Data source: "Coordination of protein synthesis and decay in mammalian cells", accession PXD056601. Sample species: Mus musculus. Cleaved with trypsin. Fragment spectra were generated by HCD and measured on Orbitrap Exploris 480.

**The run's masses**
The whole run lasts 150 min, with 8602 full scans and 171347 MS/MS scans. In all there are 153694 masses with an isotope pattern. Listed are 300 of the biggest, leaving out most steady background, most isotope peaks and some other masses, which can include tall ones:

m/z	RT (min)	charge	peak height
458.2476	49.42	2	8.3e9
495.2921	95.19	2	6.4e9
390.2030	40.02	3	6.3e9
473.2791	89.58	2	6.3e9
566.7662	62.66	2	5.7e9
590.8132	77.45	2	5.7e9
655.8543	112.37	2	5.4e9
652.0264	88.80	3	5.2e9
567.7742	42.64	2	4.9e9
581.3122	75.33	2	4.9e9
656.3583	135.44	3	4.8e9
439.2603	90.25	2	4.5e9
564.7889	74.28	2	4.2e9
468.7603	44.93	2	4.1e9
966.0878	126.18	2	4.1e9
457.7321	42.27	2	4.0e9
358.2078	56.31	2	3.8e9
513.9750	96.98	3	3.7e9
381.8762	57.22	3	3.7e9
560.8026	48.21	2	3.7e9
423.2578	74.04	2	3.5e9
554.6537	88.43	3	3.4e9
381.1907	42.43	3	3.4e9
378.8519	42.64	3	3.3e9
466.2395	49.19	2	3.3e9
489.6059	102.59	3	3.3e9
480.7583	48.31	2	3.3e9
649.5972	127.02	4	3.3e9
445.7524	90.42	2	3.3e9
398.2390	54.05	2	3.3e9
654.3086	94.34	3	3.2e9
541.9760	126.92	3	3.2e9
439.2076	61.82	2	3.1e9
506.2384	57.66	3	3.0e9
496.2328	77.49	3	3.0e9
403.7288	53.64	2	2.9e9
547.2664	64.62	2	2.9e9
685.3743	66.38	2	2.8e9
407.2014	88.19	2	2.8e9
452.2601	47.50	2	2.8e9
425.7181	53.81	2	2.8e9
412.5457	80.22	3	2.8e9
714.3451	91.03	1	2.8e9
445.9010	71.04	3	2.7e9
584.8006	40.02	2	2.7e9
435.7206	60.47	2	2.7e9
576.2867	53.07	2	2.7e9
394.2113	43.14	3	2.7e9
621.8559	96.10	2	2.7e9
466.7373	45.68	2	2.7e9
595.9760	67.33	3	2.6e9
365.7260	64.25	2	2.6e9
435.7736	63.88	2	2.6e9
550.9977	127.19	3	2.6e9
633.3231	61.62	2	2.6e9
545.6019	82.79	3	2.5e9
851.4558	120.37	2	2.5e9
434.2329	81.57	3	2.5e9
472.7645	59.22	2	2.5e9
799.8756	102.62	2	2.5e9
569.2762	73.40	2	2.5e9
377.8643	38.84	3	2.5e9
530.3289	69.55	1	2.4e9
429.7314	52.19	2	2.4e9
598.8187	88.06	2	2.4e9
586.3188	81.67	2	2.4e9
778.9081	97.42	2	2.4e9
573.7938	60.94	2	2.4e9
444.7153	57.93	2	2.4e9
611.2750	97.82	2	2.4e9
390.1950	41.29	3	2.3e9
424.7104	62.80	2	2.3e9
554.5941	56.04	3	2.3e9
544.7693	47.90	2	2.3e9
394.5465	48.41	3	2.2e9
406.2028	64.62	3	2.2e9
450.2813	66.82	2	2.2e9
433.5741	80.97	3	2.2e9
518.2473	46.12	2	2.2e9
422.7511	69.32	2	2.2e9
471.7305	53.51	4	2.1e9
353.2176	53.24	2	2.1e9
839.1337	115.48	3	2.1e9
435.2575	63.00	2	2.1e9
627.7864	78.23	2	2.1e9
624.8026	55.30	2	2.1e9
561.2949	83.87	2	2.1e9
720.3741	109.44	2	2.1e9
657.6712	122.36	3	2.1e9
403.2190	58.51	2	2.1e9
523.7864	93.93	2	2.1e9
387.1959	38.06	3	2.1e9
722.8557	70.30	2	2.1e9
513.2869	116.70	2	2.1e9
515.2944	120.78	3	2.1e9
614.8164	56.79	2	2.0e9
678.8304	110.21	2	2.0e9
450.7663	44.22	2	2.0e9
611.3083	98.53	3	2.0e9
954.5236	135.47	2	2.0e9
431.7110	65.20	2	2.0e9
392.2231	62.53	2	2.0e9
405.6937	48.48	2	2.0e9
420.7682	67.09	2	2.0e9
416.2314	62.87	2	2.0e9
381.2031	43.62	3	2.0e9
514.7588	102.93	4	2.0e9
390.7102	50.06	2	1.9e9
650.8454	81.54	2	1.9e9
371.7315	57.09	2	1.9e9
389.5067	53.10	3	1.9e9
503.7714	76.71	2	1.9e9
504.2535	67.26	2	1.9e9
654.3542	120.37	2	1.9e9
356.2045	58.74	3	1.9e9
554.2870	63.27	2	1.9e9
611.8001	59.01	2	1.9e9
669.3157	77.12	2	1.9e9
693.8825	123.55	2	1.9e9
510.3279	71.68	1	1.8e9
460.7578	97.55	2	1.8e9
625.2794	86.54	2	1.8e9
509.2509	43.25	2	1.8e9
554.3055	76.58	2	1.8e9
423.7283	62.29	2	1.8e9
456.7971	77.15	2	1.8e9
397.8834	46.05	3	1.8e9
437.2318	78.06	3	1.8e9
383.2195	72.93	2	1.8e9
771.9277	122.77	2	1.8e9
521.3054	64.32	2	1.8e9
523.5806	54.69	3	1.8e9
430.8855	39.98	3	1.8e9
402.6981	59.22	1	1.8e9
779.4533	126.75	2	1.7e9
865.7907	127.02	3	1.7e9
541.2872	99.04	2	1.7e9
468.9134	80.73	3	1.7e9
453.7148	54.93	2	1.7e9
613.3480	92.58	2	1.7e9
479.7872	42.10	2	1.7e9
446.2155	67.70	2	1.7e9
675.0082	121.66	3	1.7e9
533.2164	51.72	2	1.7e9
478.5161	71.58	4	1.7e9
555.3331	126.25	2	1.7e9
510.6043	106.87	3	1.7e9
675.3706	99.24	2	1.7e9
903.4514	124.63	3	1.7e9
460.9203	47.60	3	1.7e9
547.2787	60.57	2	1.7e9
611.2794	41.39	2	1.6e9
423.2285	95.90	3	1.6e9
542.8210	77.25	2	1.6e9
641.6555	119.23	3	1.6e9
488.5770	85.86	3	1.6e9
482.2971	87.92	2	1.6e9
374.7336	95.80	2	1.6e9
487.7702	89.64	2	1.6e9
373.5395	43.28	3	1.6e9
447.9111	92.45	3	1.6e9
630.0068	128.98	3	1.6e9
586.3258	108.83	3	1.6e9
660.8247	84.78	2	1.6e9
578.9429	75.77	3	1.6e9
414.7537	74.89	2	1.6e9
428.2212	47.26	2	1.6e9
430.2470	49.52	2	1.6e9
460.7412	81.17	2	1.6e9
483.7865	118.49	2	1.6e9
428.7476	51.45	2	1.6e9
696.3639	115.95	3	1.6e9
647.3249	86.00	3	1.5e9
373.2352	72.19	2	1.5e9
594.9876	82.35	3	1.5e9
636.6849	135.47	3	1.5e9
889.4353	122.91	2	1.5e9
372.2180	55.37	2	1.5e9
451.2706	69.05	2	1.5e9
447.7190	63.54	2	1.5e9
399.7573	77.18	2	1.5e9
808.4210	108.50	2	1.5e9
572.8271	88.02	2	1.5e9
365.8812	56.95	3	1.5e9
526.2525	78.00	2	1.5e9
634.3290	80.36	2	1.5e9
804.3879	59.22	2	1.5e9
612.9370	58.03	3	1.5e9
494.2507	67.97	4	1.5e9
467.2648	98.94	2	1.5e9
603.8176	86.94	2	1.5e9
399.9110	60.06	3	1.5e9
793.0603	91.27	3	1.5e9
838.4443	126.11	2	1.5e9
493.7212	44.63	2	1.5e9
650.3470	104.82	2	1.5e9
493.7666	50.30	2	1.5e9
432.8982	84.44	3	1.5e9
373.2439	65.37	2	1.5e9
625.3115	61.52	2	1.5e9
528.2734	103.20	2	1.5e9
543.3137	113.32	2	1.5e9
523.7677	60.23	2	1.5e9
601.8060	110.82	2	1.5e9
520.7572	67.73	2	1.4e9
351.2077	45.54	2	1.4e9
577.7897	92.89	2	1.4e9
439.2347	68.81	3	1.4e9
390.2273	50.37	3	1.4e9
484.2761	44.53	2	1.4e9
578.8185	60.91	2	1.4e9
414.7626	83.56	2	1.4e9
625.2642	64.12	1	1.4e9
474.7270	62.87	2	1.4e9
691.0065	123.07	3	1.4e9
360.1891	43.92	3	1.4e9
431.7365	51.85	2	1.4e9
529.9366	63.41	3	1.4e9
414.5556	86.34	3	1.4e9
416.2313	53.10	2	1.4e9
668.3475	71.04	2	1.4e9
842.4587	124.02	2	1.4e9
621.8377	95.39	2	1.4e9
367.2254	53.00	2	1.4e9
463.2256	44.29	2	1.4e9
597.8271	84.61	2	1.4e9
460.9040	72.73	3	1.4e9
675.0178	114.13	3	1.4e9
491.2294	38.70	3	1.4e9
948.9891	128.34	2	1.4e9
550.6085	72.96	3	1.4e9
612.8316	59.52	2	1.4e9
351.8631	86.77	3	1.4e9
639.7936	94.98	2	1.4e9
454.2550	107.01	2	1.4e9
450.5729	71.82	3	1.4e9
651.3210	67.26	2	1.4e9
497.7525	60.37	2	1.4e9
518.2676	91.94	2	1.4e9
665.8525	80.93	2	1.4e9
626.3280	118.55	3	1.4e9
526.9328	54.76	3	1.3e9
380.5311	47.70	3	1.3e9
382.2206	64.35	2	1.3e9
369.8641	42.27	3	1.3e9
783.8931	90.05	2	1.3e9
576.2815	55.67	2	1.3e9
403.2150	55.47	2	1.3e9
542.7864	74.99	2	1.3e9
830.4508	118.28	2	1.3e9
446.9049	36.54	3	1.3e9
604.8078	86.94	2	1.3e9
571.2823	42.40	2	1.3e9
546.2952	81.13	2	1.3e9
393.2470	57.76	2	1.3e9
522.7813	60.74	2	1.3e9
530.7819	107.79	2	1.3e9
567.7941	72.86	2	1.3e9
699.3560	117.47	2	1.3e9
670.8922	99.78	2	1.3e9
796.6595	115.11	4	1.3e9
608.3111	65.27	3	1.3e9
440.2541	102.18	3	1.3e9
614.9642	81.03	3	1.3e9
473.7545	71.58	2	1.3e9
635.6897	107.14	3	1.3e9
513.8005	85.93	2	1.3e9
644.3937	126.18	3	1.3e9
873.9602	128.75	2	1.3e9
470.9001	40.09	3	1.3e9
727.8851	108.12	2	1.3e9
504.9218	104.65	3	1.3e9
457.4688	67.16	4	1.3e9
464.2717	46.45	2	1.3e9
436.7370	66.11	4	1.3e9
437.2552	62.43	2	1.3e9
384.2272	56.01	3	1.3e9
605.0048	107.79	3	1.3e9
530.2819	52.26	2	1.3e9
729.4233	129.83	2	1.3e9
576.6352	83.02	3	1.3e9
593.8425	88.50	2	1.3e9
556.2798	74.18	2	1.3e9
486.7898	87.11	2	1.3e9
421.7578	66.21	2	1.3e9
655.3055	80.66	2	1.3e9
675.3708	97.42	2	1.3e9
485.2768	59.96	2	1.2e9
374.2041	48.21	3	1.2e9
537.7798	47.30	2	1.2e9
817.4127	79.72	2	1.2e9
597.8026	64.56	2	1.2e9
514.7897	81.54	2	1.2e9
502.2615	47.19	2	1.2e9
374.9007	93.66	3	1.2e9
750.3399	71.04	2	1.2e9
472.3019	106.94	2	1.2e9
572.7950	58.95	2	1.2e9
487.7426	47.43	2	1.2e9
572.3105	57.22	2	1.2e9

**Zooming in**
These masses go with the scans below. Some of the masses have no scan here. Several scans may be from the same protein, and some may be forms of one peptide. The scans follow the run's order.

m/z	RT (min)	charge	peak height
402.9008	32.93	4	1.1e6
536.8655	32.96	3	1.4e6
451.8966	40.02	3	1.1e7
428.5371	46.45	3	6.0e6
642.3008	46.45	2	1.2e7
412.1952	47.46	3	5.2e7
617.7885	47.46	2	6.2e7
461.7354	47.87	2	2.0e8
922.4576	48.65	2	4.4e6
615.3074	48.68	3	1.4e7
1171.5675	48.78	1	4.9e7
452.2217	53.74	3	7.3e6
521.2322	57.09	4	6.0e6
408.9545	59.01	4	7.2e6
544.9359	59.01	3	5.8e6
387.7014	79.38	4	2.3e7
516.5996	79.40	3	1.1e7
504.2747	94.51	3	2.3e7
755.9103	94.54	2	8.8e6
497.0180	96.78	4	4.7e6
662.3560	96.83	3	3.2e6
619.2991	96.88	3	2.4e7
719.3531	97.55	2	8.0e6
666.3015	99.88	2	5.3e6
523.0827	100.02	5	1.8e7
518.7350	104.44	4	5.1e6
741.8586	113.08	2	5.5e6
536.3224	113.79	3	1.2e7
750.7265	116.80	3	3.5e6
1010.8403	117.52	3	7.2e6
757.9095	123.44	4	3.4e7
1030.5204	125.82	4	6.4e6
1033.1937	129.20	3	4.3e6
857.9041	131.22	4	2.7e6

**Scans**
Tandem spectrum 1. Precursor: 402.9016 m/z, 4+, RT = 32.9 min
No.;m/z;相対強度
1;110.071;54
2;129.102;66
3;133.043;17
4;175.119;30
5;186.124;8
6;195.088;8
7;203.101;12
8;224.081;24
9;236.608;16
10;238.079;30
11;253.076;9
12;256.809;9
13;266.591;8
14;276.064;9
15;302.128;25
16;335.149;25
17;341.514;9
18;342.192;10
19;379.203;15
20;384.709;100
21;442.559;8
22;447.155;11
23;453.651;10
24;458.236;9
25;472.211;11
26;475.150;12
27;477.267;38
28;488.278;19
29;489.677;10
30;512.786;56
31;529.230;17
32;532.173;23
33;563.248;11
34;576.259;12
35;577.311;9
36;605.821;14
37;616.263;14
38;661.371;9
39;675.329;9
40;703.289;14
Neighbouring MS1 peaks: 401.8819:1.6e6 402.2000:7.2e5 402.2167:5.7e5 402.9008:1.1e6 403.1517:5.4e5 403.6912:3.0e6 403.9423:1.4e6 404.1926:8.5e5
Best match: C[+39.9949]HGHGVC[+57.0215]DSSGHC[+57.0215]R [0.70]
Assigned peaks:
mz,ion
110.071,immonium H
238.079,b4^2
175.119,y1
335.149,y2
532.173,b5
133.043,immonium C(cam)
529.230,y4
236.608,y3^2
616.263,y5
703.289,y6
475.150,b4
472.211,y3
447.155,a4
453.651,b8^2
489.677,y8^2
253.076,a2
266.591,b5^2

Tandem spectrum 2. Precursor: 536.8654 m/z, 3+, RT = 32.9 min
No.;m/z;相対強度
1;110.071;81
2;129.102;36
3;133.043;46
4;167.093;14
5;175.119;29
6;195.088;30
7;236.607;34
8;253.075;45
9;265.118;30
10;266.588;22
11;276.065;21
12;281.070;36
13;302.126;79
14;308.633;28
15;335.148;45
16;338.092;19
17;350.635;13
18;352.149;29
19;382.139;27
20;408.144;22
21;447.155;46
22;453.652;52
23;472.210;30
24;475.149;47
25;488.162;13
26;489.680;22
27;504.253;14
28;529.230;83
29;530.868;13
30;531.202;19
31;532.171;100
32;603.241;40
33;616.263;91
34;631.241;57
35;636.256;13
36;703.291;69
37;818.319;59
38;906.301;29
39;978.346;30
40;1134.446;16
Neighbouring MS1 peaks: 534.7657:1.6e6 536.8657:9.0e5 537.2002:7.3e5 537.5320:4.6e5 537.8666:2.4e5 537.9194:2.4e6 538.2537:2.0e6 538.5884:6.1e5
Best match: C[+39.9949]HGHGVC[+57.0215]DSSGHC[+57.0215]R [0.75]
Assigned peaks:
mz,ion
532.171,b5
616.263,y5
529.230,y4
110.071,immonium H
703.291,y6
818.319,y7
631.241,b6
453.652,b8^2
475.149,b4
447.155,a4
133.043,immonium C(cam)
335.148,y2
253.075,a2
603.241,a6
281.070,b2
236.607,y3^2
472.210,y3
195.088,HG internal
978.346,y8
265.118,y4^2
352.149,y6^2
175.119,y1
906.301,b8
308.633,y5^2
489.680,y8^2
266.588,b5^2
276.065,C[+57.0215]D internal
531.202,precursor-H2O^3 M+1
338.092,b3
1134.446,y10
167.093,HG-CO internal
488.162,b9-H2O^2
530.868,precursor-H2O^3
636.256,y11^2

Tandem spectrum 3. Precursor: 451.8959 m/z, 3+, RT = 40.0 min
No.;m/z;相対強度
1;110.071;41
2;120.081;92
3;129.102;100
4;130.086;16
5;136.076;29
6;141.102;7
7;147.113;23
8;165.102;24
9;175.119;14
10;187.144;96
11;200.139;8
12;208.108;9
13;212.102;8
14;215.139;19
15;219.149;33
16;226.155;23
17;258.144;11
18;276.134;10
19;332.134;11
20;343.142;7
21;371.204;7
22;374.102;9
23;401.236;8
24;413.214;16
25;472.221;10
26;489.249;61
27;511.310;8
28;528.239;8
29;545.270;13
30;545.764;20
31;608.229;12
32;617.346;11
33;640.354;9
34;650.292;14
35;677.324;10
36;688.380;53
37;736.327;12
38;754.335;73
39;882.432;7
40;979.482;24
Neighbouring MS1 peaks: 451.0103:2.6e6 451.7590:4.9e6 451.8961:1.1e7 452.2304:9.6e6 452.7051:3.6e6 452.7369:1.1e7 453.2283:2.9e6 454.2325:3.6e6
Best match: VFQPKPEDHEK [0.99]
Assigned peaks:
mz,ion
129.102,y1-H2O
120.081,immonium F
754.335,y6
110.071,immonium H
219.149,a2
979.482,y8
226.155,PK internal
147.113,y1
545.764,y9-NH3^2
130.086,y1-NH3
413.214,y3
545.270,y9-H2O^2
608.229,PEDHE internal
736.327,y6-H2O
258.144,y2-H2O
276.134,FQ internal
528.239,y4
882.432,y7

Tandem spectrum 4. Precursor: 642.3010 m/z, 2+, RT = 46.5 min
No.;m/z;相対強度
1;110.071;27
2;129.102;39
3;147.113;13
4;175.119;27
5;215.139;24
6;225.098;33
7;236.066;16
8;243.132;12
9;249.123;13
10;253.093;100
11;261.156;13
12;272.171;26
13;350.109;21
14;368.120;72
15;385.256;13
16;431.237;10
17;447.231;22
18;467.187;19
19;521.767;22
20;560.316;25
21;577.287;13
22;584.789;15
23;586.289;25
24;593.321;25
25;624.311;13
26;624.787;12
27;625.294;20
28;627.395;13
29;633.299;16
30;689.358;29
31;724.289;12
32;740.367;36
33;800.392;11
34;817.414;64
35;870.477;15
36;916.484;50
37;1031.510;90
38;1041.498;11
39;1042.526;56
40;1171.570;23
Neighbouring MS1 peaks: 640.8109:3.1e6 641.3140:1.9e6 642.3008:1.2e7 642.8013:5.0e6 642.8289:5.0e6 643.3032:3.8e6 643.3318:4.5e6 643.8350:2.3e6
Best match: DHDVQELGSQR [0.99]
Assigned peaks:
mz,ion
253.093,b2
1031.510,y9
368.120,b3
817.414,y7
916.484,y8
225.098,a2
689.358,y6
110.071,immonium H
175.119,y1
560.316,y5
447.231,y4
350.109,b3-H2O
467.187,b4
633.299,precursor-H2O^2
584.789,y10^2
724.289,b6
800.392,y7-NH3
Probable co-eluting peptide: IEGDNENKLPR (2+), giving b2 243.132, y2 272.171, y3 385.256, y5 627.395, y7 870.477, y9 1042.526, y10 1171.570

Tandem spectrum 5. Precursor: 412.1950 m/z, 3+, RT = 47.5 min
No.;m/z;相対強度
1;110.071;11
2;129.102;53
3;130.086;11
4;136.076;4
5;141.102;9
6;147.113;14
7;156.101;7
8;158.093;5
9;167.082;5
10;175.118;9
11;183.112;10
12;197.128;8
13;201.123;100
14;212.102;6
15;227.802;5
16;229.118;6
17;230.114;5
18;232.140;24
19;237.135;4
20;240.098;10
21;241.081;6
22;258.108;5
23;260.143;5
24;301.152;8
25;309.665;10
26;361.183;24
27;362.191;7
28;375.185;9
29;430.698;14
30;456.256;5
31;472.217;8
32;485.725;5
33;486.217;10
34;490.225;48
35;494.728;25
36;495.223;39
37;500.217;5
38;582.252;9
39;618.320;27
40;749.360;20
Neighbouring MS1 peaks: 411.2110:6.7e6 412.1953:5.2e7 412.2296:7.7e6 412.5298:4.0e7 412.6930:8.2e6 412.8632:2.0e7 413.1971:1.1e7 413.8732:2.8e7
Best match: DLQEMKEEGR [0.99]
Assigned peaks:
mz,ion
201.123,a2
490.225,y4
495.223,y8-NH3^2
618.320,y5
494.728,y8-H2O^2
361.183,y3
232.140,y2
749.360,y6
430.698,y7-H2O^2
240.098,QE-H2O internal
309.665,y5^2
486.217,b4
175.118,y1
375.185,y6^2
472.217,y4-H2O
301.152,y5-NH3^2
229.118,b2
258.108,QE internal
230.114,QE-CO internal
260.143,MK internal
158.093,y1-NH3

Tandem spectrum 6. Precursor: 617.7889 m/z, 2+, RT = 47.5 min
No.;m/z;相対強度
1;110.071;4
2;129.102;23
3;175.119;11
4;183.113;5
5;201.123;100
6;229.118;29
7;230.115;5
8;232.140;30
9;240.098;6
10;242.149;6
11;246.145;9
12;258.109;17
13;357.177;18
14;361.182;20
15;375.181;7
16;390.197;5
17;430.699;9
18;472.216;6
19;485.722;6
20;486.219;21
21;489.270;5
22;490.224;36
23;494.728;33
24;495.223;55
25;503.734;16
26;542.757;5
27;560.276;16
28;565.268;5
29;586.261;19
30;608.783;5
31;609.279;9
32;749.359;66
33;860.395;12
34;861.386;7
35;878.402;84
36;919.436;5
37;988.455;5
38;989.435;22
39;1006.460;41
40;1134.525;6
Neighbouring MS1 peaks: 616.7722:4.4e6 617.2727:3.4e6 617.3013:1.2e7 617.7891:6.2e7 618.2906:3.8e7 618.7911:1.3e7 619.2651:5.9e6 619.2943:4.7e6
Same neutral mass as scan 5, in a different charge state and at about the same time. Shared peaks include scan 5's b2, b4, y1, y2, y3, y4, y6 and y6^2.
Best match: DLQEMKEEGR [0.99]
Assigned peaks:
mz,ion
201.123,a2
878.402,y7
749.359,y6
495.223,y8-NH3^2
1006.460,y8
490.224,y4
494.728,y8-H2O^2
232.140,y2
229.118,b2
989.435,y8-NH3
486.219,b4
361.182,y3
357.177,b3
258.109,QE internal
503.734,y8^2
560.276,y9^2
860.395,y7-H2O
175.119,y1
609.279,precursor-NH3^2
430.699,y7-H2O^2
375.181,y6^2
242.149,LQ internal
240.098,QE-H2O internal
472.216,y4-H2O
988.455,y8-H2O
608.783,precursor-H2O^2
230.115,QE-CO internal
Probable co-eluting peptide: VGGTSDVEVNEK (2+), giving y3 390.197, y4 489.270, y8 919.436, y11 1134.525

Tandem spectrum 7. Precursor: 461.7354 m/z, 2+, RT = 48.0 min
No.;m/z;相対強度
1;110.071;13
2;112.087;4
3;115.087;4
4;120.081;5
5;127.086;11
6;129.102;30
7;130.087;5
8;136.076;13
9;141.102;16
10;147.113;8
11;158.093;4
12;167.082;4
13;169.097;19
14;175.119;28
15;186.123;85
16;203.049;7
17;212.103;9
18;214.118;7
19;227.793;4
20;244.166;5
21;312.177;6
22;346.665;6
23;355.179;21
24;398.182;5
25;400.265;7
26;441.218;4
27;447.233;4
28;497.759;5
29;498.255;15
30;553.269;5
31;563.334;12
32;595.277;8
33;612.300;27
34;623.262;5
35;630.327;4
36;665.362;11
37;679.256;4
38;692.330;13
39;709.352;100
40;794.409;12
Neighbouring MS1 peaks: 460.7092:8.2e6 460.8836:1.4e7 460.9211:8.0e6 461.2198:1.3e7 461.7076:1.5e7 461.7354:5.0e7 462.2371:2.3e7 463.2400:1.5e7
Best match: NVPNWHR [0.85]
Assigned peaks:
mz,ion
709.352,y5
186.123,a2
175.119,y1
612.300,y4
355.179,y5^2
498.255,y3
110.071,immonium H
692.330,y5-NH3
212.103,PN internal
595.277,y4-NH3
214.118,b2
346.665,y5-NH3^2
312.177,y2
398.182,PNW internal
158.093,y1-NH3
112.087,immonium R-NH3

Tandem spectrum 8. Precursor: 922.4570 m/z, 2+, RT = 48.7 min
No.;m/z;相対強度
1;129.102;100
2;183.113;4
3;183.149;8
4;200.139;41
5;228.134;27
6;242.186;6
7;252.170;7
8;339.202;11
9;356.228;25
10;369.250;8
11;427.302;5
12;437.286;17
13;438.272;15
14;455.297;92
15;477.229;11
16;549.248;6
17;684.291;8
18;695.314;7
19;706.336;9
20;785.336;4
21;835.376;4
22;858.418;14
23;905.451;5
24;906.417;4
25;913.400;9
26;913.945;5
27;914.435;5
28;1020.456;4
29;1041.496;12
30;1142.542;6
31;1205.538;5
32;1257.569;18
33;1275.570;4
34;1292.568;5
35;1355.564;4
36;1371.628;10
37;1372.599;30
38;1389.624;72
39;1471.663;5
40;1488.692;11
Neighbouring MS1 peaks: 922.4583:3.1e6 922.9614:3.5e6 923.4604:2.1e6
Best match: NLKVPSGQNAETQKTDN [0.99]
Assigned peaks:
mz,ion
455.297,b4
1389.624,y13
200.139,a2
1372.599,y13-NH3
228.134,b2
356.228,b3
437.286,b4-H2O
438.272,b4-NH3
1488.692,y14
339.202,b3-NH3
477.229,y4
706.336,y6
695.314,y13^2
242.186,LK internal
427.302,a4
1205.538,y11
1292.568,y12
1471.663,y14-NH3
913.945,precursor-NH3^2
906.417,y8
1020.456,y9
835.376,y7

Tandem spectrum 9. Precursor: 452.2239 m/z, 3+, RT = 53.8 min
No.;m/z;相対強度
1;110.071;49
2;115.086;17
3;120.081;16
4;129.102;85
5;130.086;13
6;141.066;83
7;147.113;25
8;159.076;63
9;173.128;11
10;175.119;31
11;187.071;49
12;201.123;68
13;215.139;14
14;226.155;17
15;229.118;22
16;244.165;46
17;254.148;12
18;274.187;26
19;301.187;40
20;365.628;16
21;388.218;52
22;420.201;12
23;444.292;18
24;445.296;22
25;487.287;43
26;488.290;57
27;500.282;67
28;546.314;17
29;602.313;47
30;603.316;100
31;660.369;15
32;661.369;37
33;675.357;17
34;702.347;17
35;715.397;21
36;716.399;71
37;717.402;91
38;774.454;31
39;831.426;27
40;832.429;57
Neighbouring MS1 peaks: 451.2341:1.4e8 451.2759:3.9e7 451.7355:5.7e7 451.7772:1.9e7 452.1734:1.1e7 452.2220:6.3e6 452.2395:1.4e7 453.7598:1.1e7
Best match: LSDLSHSDPEVR [0.99]
Assigned peaks:
mz,ion
201.123,b2
500.282,y4
110.071,immonium H
175.119,y1
274.187,y2
702.347,y6
420.201,y7^2
173.128,a2

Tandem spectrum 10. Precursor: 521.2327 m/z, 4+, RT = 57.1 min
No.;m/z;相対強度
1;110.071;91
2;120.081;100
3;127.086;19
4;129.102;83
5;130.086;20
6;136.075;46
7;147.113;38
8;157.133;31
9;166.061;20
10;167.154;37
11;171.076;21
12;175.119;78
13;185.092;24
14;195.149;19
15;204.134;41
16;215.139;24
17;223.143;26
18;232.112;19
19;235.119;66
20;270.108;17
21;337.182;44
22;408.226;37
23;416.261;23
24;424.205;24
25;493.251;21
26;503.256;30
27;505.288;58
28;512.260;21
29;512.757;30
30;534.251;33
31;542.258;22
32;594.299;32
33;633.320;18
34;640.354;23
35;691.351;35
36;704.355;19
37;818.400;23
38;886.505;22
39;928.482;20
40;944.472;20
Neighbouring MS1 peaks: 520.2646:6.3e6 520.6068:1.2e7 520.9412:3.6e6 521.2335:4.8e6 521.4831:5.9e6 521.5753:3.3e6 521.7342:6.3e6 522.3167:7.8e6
Best match: QSIPHMSQEDC[+57.0215]ESHLQR [0.60]
Assigned peaks:
mz,ion
110.071,immonium H
175.119,y1
408.226,b4-H2O
640.354,y5
416.261,y3

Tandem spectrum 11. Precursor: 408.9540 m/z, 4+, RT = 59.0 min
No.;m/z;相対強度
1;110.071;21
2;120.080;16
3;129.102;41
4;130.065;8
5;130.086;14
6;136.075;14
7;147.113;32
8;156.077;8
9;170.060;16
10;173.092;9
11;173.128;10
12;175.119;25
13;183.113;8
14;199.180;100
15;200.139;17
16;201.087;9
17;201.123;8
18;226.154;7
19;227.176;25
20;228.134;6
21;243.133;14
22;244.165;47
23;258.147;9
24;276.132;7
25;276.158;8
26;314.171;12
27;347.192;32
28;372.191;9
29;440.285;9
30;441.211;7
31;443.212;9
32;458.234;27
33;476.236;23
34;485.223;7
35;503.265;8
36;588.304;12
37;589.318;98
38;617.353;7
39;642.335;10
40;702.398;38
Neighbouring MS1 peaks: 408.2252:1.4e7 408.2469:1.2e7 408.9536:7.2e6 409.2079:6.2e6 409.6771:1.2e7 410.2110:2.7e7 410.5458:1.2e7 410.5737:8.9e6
Best match: QFLSVAEDTSDHKR [0.90]
Assigned peaks:
mz,ion
458.234,b4-H2O
175.119,y1
110.071,immonium H
120.080,immonium F
642.335,y5
372.191,y6^2
485.223,y8-H2O^2
276.132,b2

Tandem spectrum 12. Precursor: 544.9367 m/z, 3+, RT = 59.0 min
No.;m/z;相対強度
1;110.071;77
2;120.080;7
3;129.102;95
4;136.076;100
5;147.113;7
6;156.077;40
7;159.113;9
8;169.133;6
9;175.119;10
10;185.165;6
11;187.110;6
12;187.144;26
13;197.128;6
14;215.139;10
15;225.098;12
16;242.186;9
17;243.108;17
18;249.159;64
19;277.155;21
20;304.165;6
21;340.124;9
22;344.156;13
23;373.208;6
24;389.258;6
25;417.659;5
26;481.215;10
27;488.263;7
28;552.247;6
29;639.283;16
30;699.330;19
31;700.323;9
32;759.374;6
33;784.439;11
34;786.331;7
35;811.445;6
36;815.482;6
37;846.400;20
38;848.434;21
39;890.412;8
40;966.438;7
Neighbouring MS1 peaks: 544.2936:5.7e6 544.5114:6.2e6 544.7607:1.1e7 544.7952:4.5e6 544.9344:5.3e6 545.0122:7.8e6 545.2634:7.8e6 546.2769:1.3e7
Best match: QFLSVAEDTSDHKR [0.60]
Assigned peaks:
mz,ion
110.071,immonium H
175.119,y1
890.412,b8
120.080,immonium F
Probable co-eluting peptide: IKFPDNPEK (2+), giving y1 147.113, b2 242.186, y3 373.208, b3 389.258, y6 699.330, y7 846.400

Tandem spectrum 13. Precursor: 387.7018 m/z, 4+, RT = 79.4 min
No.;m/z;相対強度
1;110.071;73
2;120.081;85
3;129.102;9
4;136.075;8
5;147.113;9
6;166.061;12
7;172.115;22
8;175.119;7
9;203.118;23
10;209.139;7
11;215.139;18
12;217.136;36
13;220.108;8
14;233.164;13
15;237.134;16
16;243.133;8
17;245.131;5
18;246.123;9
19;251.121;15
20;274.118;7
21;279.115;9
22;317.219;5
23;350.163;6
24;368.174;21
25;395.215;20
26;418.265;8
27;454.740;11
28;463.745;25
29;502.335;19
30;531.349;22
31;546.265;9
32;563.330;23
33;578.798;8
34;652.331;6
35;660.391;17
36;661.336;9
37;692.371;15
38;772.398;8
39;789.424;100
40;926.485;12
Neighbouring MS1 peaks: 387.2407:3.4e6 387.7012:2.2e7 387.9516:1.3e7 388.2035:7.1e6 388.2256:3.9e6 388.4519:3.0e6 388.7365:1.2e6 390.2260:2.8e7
Best match: MLFMVHPEYRPK [0.99]
Assigned peaks:
mz,ion
789.424,y6
120.081,immonium F
110.071,immonium H
217.136,a2
463.745,y7^2
563.330,y4
368.174,MVH internal
395.215,y6^2
237.134,VH internal
692.371,y5
251.121,FM-CO internal
926.485,y7
454.740,y7-H2O^2
546.265,PEYR internal
147.113,y1
279.115,FM internal
129.102,y1-H2O
578.798,y9^2
136.075,immonium Y
772.398,y6-NH3
209.139,VH-CO internal
652.331,y10^2
245.131,b2

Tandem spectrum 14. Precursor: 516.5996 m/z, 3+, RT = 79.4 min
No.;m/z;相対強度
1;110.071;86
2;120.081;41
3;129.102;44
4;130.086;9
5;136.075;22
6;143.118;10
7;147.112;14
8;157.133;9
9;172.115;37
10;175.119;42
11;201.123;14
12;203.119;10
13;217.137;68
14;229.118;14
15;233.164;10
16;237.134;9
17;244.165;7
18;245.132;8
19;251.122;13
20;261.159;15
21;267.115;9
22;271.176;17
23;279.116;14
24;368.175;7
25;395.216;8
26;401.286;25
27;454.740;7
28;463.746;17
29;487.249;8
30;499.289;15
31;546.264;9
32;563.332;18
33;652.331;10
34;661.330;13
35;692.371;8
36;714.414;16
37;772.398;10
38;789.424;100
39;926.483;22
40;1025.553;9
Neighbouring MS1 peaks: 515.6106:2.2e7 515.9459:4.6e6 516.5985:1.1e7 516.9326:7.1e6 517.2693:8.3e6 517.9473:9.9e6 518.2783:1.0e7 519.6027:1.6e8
The same neutral mass as scan 13, at another charge and at about the same time. Shared peaks include scan 13's y1, y4, y5, y6, y6^2, y7, y7^2 and y10^2.
Best match: MLFMVHPEYRPK [0.99]
Assigned peaks:
mz,ion
789.424,y6
110.071,immonium H
217.137,a2
129.102,y1-H2O
120.081,immonium F
926.483,y7
136.075,immonium Y
563.332,y4
463.746,y7^2
261.159,LF internal
147.112,y1
279.116,FM internal
251.122,FM-CO internal
652.331,y10^2
772.398,y6-NH3
233.164,LF-CO internal
546.264,PEYR internal
237.134,VH internal
130.086,y1-NH3
1025.553,y8
245.132,b2
395.216,y6^2
692.371,y5
368.175,MVH internal
454.740,y7-H2O^2
244.165,y2

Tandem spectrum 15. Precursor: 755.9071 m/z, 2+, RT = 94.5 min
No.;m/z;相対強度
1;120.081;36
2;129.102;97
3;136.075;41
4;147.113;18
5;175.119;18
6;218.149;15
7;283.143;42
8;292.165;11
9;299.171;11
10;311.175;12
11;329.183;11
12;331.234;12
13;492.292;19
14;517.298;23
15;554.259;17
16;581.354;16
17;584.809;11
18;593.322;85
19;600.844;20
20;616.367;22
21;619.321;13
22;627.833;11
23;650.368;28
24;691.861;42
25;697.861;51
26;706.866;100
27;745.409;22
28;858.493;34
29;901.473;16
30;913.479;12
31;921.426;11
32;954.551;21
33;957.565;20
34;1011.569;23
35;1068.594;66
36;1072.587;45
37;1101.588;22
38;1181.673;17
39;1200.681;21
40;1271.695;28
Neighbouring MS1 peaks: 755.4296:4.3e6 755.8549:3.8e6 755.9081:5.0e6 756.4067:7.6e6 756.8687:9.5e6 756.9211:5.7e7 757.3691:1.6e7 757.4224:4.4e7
Best match: FYKDVLEVGELAK [0.99]
Assigned peaks:
mz,ion
129.102,y1-H2O
1072.587,y10
283.143,a2
136.075,immonium Y
120.081,immonium F
858.493,y8
517.298,y5
745.409,y7
616.367,y6
1200.681,y11
600.844,y11^2
957.565,y9
147.113,y1
554.259,b4
218.149,y2
331.234,y3
Probable co-eluting peptide: LGSALGGPYLGVHLR (2+), giving y1 175.119, b4 329.183, y5 581.354, y8 954.551, y9 1011.569, y10 1068.594, y11 1181.673

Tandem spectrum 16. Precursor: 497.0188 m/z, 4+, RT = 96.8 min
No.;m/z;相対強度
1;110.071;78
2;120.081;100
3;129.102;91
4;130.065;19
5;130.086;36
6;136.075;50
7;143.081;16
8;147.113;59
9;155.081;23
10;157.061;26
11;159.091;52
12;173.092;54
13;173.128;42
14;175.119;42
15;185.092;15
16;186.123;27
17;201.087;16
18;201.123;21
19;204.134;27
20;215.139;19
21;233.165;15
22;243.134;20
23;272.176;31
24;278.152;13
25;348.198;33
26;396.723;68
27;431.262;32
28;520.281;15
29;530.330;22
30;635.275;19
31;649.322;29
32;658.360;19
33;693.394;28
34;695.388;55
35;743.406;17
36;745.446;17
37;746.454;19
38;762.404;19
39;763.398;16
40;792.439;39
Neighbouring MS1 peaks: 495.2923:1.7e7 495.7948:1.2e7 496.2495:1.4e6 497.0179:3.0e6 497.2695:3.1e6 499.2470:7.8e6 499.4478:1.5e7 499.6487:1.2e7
Best match: AEWLAVKDEHLYVGGLGK [0.90]
Assigned peaks:
mz,ion
129.102,y1-H2O
110.071,immonium H
147.113,y1
173.092,a2
159.091,immonium W
136.075,immonium Y
130.086,y1-NH3
431.262,y5
693.394,y7
204.134,y2
186.123,y2-H2O
530.330,y6
658.360,y12^2
743.406,y14^2
201.087,b2

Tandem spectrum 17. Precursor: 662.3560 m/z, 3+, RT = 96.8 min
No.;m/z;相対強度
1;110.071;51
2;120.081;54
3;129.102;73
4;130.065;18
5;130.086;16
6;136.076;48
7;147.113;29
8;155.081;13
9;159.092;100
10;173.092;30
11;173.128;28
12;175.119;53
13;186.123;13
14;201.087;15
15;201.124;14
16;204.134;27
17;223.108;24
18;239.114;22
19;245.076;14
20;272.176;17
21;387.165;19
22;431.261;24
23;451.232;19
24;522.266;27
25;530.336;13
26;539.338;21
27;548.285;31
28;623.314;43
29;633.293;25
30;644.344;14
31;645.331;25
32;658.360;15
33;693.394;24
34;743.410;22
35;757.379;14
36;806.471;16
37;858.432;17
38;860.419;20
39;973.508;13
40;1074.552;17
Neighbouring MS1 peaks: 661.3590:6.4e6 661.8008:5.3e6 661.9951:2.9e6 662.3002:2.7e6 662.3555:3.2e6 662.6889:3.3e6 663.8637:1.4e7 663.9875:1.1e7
The same neutral mass as scan 16, at another charge and at about the same time. The peaks in common include scan 16's b2, y1, y2, y5, y6, y7, y12^2 and y14^2.
Best match: AEWLAVKDEHLYVGGLGK [0.99]
Assigned peaks:
mz,ion
159.092,immonium W
129.102,y1-H2O
110.071,immonium H
136.076,immonium Y
173.092,a2
147.113,y1
204.134,y2
431.261,y5
693.394,y7
743.410,y14^2
387.165,b3
806.471,y8
130.086,y1-NH3
658.360,y12^2
201.087,b2
245.076,DE internal
530.336,y6
186.123,y2-H2O

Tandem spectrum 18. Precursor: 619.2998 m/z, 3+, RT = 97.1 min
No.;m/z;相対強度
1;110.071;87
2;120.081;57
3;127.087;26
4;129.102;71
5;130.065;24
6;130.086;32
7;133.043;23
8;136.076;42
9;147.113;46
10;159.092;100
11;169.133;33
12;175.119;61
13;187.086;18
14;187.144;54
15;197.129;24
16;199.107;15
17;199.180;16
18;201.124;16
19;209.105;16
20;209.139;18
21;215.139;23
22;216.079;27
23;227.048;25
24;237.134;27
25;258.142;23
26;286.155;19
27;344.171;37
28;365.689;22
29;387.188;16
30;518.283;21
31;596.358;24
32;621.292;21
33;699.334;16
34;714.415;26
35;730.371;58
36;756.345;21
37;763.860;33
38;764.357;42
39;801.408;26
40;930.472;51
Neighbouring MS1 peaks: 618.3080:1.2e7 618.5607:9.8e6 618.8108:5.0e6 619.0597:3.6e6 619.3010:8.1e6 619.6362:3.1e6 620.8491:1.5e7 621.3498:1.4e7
Best match: VGEGPGVC[+57.0215]WLAPEQTAGK [0.60]
Assigned peaks:
mz,ion
159.092,immonium W
129.102,a2
730.371,y7
147.113,y1
130.086,y1-NH3
801.408,y8
133.043,immonium C(cam)
258.142,a3
365.689,y7^2

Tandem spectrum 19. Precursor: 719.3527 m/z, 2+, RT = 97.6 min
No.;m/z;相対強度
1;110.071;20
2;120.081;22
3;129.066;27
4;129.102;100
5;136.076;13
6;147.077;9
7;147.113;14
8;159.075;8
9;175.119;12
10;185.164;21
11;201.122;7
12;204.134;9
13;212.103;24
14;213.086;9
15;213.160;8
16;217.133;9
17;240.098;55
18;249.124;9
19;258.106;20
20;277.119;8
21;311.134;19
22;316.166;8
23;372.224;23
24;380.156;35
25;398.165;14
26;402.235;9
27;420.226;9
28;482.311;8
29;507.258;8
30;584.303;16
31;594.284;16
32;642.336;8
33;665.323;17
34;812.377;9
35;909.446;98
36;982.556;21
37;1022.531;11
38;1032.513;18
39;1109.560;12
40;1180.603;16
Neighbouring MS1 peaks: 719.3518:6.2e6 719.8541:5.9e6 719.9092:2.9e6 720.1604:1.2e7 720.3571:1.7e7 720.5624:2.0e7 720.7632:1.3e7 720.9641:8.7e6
Best match: EQASLPFASSSWK [0.99]
Assigned peaks:
mz,ion
129.102,y1-H2O
909.446,y8
240.098,b2-H2O
120.081,immonium F
258.106,b2
311.134,b3-H2O
665.323,y6
1180.603,y11
594.284,y5
398.165,b4-H2O
147.113,y1
1109.560,y10
1022.531,y9
420.226,y3
159.075,AS internal
316.166,y2-NH3
507.258,y4
201.122,SL internal

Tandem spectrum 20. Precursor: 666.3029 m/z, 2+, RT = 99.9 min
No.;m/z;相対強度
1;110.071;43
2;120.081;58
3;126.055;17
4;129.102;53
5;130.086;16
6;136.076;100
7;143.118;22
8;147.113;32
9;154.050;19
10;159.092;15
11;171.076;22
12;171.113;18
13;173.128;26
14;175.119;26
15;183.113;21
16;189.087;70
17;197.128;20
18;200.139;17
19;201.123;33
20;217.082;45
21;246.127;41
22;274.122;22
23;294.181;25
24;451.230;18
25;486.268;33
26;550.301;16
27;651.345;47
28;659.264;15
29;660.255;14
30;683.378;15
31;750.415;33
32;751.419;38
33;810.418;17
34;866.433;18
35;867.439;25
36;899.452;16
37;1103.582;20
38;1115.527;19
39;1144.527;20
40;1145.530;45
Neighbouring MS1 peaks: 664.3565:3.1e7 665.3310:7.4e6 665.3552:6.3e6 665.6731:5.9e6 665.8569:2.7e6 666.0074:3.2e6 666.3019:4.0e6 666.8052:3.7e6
Best match: SEDTTDFLEFK [0.99]
Assigned peaks:
mz,ion
189.087,a2
120.081,immonium F
129.102,y1-H2O
217.082,b2
147.113,y1
294.181,y2
1115.527,y9
130.086,y1-NH3
899.452,y7
683.378,y5
Probable co-eluting peptide: ERVTPPEGYDVVTVFRE (3+), giving y3 451.230, b4 486.268, y4 550.301, y5 651.345, y6 750.415, b8 866.433, b10 1144.527

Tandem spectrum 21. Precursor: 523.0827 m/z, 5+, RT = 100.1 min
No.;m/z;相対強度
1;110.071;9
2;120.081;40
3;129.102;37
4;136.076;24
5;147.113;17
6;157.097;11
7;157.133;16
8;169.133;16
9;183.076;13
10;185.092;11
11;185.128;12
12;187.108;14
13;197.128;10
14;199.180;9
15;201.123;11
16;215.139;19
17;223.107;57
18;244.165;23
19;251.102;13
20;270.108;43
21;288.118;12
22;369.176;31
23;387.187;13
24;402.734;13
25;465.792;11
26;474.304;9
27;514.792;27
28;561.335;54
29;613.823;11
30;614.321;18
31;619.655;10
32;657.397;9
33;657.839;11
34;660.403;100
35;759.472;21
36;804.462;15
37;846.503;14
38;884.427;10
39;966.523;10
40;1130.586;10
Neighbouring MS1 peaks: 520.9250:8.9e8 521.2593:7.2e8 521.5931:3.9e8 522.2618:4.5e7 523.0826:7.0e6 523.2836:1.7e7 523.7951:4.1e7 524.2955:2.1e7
Best match: ALVFQPVTELKDQTDFEHRIPK [0.60]
Assigned peaks:
mz,ion
120.081,immonium F
129.102,y1-H2O
244.165,y2
147.113,y1
157.133,a2
185.128,b2
619.655,y15^3
110.071,immonium H

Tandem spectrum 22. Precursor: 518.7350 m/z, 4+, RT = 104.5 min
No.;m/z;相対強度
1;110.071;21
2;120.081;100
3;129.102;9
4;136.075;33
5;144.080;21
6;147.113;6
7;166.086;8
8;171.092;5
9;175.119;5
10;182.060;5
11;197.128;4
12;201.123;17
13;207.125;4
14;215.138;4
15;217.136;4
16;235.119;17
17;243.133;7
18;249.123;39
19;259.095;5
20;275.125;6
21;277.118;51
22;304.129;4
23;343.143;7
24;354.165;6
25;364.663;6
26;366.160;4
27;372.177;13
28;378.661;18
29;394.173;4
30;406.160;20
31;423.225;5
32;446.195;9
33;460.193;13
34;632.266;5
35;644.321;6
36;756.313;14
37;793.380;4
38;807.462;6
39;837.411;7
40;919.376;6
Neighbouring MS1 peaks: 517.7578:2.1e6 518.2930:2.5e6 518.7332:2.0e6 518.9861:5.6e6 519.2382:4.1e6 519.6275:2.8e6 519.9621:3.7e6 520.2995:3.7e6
Best match: HHHTDGAYFGTGFPHMLF [0.90]
Assigned peaks:
mz,ion
120.081,immonium F
136.075,immonium Y
110.071,immonium H
378.661,b7^2
235.119,PH internal
756.313,b7
460.193,b8^2
166.086,y1
343.143,b6^2
644.321,y5
919.376,b8
275.125,b2
632.266,b12-H2O^2
366.160,PHM internal
207.125,PH-CO internal
394.173,b3-H2O

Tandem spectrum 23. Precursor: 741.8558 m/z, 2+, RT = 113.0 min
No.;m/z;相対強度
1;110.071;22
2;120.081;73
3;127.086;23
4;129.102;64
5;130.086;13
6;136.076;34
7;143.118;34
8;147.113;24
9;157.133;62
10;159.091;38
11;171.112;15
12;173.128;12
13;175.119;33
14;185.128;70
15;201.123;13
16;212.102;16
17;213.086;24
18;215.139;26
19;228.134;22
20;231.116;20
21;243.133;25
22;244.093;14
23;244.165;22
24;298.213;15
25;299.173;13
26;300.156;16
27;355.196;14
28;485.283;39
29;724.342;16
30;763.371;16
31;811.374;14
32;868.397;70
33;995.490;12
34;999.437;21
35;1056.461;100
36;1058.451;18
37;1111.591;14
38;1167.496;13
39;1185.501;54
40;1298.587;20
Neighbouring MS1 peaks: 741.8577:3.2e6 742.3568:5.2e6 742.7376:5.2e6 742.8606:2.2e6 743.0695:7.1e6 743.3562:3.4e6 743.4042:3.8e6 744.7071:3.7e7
Best match: ALLEGMGSC[+57.0215]LFER [0.99]
Assigned peaks:
mz,ion
1056.461,y9
120.081,immonium F
185.128,b2
868.397,y7
157.133,a2
1185.501,y10
175.119,y1
215.139,LE-CO internal
243.133,LE internal
999.437,y8
1298.587,y11
724.342,y5
300.156,LEG internal
298.213,b3
811.374,y6
1167.496,y10-H2O

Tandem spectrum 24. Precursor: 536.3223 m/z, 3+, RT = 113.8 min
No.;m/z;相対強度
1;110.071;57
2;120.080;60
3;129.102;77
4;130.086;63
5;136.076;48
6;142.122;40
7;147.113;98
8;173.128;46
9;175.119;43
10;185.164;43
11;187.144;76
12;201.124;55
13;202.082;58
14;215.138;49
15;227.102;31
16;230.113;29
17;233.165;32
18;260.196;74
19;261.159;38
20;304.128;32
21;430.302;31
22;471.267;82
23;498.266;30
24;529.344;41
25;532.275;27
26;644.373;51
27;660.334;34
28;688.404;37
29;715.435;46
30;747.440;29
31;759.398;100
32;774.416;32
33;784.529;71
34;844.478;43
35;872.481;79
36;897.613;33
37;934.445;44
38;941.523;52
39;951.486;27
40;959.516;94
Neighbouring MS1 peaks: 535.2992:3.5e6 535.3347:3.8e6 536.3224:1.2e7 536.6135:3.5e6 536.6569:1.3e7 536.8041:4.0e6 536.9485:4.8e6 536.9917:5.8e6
Best match: LTQTEHLGALLAVLK [0.99]
Assigned peaks:
mz,ion
147.113,y1
129.102,y1-H2O
187.144,a2
260.196,y2
784.529,y8
130.086,y1-NH3
110.071,immonium H
215.138,b2
688.404,y13-NH3^2
897.613,y9
430.302,y4
747.440,y14^2
951.486,b9
Probable co-eluting peptide: LSLDDLLQR (2+), giving y1 175.119, b2 201.124, y4 529.344, y5 644.373, y6 759.398, y7 872.481, y8 959.516

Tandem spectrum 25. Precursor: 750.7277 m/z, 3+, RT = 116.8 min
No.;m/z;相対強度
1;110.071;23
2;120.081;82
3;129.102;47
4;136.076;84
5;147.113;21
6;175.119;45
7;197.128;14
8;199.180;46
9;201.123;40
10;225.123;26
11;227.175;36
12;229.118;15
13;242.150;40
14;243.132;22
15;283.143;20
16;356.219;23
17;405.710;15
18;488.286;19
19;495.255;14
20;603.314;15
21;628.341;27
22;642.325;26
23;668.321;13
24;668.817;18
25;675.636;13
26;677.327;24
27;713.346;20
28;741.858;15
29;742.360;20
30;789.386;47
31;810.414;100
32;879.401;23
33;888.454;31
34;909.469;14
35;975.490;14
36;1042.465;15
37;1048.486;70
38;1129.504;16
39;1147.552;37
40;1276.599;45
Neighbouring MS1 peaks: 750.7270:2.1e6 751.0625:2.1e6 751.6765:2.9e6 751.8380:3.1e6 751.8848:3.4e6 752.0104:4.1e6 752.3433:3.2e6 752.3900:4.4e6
Best match: GALLSDVKDGVSQAVPAFGFGSK [0.90]
Assigned peaks:
mz,ion
810.414,y8
120.081,immonium F
129.102,y1-H2O
242.150,b3
642.325,y6
147.113,y1
405.710,y8^2
495.255,y5

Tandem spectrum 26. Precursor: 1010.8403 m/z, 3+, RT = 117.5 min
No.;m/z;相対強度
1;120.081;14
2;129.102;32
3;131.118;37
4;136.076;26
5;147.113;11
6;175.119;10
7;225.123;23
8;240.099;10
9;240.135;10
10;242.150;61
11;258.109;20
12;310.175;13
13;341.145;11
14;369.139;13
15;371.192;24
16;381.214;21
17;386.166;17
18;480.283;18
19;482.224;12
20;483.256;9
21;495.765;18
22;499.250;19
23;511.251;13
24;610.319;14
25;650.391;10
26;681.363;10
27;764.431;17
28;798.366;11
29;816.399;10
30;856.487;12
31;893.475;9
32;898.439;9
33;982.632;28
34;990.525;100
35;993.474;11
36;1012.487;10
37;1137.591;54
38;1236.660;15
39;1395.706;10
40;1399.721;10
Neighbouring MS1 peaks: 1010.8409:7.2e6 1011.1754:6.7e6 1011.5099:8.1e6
Best match: LQEQLGNDVVEKYDYVFPENGLVAYK [0.99]
Assigned peaks:
mz,ion
990.525,y9
242.150,b2
1137.591,y10
129.102,y1-H2O
136.076,immonium Y
371.192,b3
225.123,b2-NH3
381.214,y3
258.109,QE internal
499.250,b4
495.765,y9^2
480.283,y4
386.166,QEQ internal
764.431,y7
1236.660,y11
120.081,immonium F
610.319,y11-NH3^2
511.251,PENGL internal
310.175,y2
482.224,b4-NH3
147.113,y1
341.145,PEN internal
240.099,QE-H2O internal
1012.487,b17-NH3^2
1399.721,y12
816.399,b14^2
650.391,y6
893.475,y8

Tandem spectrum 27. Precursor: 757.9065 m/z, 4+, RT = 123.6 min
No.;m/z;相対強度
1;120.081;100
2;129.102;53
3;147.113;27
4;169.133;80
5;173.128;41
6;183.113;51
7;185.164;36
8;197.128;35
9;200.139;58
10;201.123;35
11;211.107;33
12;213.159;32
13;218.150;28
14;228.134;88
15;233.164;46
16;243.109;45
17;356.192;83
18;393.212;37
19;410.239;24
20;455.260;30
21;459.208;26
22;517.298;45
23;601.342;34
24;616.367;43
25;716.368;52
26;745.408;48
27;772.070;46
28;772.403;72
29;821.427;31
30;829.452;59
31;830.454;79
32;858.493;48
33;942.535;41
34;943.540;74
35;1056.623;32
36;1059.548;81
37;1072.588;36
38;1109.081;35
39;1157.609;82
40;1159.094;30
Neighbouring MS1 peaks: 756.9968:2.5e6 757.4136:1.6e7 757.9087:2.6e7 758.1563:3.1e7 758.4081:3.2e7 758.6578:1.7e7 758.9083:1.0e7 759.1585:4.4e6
Against scan 15, the neutral mass is about 1517.80 Da heavier. Shared peaks include that scan's y1, y2, y5, y6, y7, y8 and y10.
Best match: LNQVIFPVSYNDKFYKDVLEVGELAK [0.99]
Assigned peaks:
mz,ion
120.081,immonium F
228.134,b2
356.192,b3
1157.609,y20^2
1059.548,y18^2
169.133,PV-CO internal
772.403,y20^3 M+1
200.139,a2
129.102,y1-H2O
745.408,y7
858.493,y8
772.070,y20^3
517.298,y5
243.109,NQ internal
616.367,y6
1072.588,y10
185.164,VI-CO internal
197.128,PV internal
201.123,y2-NH3
1109.081,y19^2
211.107,b2-NH3
213.159,VI internal
455.260,b4
218.150,y2
147.113,y1

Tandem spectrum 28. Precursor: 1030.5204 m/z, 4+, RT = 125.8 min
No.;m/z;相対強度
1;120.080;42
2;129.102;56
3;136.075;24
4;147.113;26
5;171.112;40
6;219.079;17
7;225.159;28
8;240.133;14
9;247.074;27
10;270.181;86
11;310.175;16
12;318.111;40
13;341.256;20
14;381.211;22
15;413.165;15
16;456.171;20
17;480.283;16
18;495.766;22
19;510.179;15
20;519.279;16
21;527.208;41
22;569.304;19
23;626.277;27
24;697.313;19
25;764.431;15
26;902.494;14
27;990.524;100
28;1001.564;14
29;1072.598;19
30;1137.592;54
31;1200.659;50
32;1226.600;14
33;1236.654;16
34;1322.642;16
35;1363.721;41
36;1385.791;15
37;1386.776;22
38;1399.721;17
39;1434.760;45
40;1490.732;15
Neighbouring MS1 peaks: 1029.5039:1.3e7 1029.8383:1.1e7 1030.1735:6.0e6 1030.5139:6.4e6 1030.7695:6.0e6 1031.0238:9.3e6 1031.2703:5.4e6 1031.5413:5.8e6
Compared with scan 26, this peptide measures about 1088.55 Da heavier. Recurring here: scan 26's y3, y4, y7, y9, y9^2, y10, y11 and y12.
Best match: IGVVGGSDFEKLQEQLGNDVVEKYDYVFPENGLVAYK [0.90]
Assigned peaks:
mz,ion
990.524,y9
270.181,b3
129.102,y1-H2O
1137.592,y10
120.080,immonium F
171.112,b2
147.113,y1
136.075,immonium Y
495.766,y9^2
381.211,y3
569.304,y10^2
1399.721,y12
310.175,y2
1236.654,y11
480.283,y4
764.431,y7

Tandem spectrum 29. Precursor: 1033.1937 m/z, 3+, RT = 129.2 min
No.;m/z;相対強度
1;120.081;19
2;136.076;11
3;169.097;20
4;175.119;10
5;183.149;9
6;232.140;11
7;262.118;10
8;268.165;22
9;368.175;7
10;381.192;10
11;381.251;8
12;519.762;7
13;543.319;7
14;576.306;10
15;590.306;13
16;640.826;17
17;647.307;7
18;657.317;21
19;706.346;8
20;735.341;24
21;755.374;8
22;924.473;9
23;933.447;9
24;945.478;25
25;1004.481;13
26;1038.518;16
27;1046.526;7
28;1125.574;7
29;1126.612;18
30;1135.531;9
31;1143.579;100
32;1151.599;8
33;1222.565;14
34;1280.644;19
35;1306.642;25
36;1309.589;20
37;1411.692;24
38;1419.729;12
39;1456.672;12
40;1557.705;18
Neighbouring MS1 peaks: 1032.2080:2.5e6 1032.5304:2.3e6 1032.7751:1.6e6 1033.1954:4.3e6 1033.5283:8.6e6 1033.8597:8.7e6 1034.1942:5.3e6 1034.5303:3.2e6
Best match: AMFHGLPGLNIEMPAVLYPTPLPQYDGR [0.99]
Assigned peaks:
mz,ion
1143.579,y10
1306.642,y11
945.478,y8
735.341,y6
1411.692,b13
268.165,GLP internal
657.317,b6
169.097,PA internal
1280.644,b12
120.081,immonium F
640.826,b12^2
1038.518,b10
1419.729,y12
232.140,y2
136.076,immonium Y
175.119,y1
576.306,b11^2
924.473,b9
1151.599,b11
706.346,b13^2
381.251,LPGL internal
519.762,b10^2
1125.574,b21^2
1046.526,y9
368.175,y6^2

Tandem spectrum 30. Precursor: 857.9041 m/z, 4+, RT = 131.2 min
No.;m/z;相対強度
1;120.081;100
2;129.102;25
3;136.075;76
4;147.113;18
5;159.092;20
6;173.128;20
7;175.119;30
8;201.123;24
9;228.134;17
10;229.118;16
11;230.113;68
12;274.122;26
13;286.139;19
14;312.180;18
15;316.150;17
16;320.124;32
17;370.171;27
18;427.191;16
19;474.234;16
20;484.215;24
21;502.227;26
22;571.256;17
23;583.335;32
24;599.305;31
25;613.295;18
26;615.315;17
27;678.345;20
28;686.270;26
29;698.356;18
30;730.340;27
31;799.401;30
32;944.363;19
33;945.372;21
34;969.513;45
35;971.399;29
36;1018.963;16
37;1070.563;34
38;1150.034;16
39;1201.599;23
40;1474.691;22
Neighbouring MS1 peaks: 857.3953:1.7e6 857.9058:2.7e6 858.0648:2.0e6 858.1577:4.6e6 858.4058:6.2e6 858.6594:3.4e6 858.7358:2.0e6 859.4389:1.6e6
Best match: SSYLNIVGLVGSIDNDFC[+57.0215]GTDMTIGTDSALHR [0.90]
Assigned peaks:
mz,ion
120.081,immonium F
136.075,immonium Y
969.513,y9
1070.563,y10
583.335,y5
320.124,b3-H2O
175.119,y1
799.401,y7
201.123,SI internal
1201.599,y11
1474.691,y14
173.128,SI-CO internal
678.345,b6
312.180,y2
698.356,y6
316.150,SID internal
228.134,LN internal
229.118,ID internal

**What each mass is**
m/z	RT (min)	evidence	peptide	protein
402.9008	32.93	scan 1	C[+39.9949]HGHGVC[+57.0215]DSSGHC[+57.0215]R (uncertain)	Adam15, if the peptide is right
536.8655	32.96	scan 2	C[+39.9949]HGHGVC[+57.0215]DSSGHC[+57.0215]R (uncertain)	Adam15, if the peptide is right
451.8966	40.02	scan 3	VFQPKPEDHEK	Mrpl30
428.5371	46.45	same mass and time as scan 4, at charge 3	DHDVQELGSQR	Pop4
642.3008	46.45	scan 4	DHDVQELGSQR	Pop4
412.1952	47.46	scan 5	DLQEMKEEGR	Slc2a1
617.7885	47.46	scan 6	DLQEMKEEGR	Slc2a1
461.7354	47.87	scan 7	NVPNWHR	Ran
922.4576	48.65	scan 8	NLKVPSGQNAETQKTDN	Naa50
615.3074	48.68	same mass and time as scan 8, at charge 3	NLKVPSGQNAETQKTDN	Naa50
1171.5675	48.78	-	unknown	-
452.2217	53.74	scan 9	LSDLSHSDPEVR	Heatr6
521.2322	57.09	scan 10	QSIPHMSQEDC[+57.0215]ESHLQR (uncertain)	Pop4, if the peptide is right
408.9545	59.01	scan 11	QFLSVAEDTSDHKR	Heatr6
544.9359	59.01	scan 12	QFLSVAEDTSDHKR (uncertain)	Heatr6, if the peptide is right
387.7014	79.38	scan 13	MLFMVHPEYRPK	Csnk2b
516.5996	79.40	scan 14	MLFMVHPEYRPK	Csnk2b
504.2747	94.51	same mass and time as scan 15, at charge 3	FYKDVLEVGELAK	Naa50
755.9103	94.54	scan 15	FYKDVLEVGELAK	Naa50
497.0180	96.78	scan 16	AEWLAVKDEHLYVGGLGK	Cant1
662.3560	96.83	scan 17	AEWLAVKDEHLYVGGLGK	Cant1
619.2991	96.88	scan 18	VGEGPGVC[+57.0215]WLAPEQTAGK (uncertain)	Rnpep, if the peptide is right
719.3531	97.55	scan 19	EQASLPFASSSWK	Heatr6
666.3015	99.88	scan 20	SEDTTDFLEFK	Heatr6
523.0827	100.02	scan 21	ALVFQPVTELKDQTDFEHRIPK (uncertain)	Pfkm, if the peptide is right
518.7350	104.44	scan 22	HHHTDGAYFGTGFPHMLF	Csnk2b
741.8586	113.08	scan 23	ALLEGMGSC[+57.0215]LFER	Adam15
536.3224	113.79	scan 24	LTQTEHLGALLAVLK	Heatr6
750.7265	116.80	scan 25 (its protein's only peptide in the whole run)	GALLSDVKDGVSQAVPAFGFGSK	Nup42 (rests on one peptide)
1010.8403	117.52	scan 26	LQEQLGNDVVEKYDYVFPENGLVAYK	Pmm2
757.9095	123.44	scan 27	LNQVIFPVSYNDKFYKDVLEVGELAK	Naa50
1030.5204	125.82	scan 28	IGVVGGSDFEKLQEQLGNDVVEKYDYVFPENGLVAYK	Pmm2
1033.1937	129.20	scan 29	AMFHGLPGLNIEMPAVLYPTPLPQYDGR	Heatr6
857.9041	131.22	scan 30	SSYLNIVGLVGSIDNDFC[+57.0215]GTDMTIGTDSALHR	Pfkm

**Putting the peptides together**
- Scans 8, 15 and 27: 3 peptides of N-alpha-acetyltransferase 50 (Naa50, Q6PGB6). These scans cover residues 22-47 and 153-169 of its 169 residues.
- Scans 9, 11, 19, 20, 24 and 29: 6 peptides of HEAT repeat-containing protein 6 (Heatr6, Q6P1G0). These scans cover residues 171-182, 253-267, 269-296, 383-395, 493-506 and 1056-1066 of its 1184 residues. Scan 12 may belong here too.
- Scans 13, 14 and 22: 2 peptides of Casein kinase II subunit beta (Csnk2b, P67871). These scans cover residues 151-177 of its 215 residues.
- Scans 26 and 28: 2 peptides of Phosphomannomutase 2 (Pmm2, Q9Z2M7). These scans cover residues 37-73 of its 242 residues.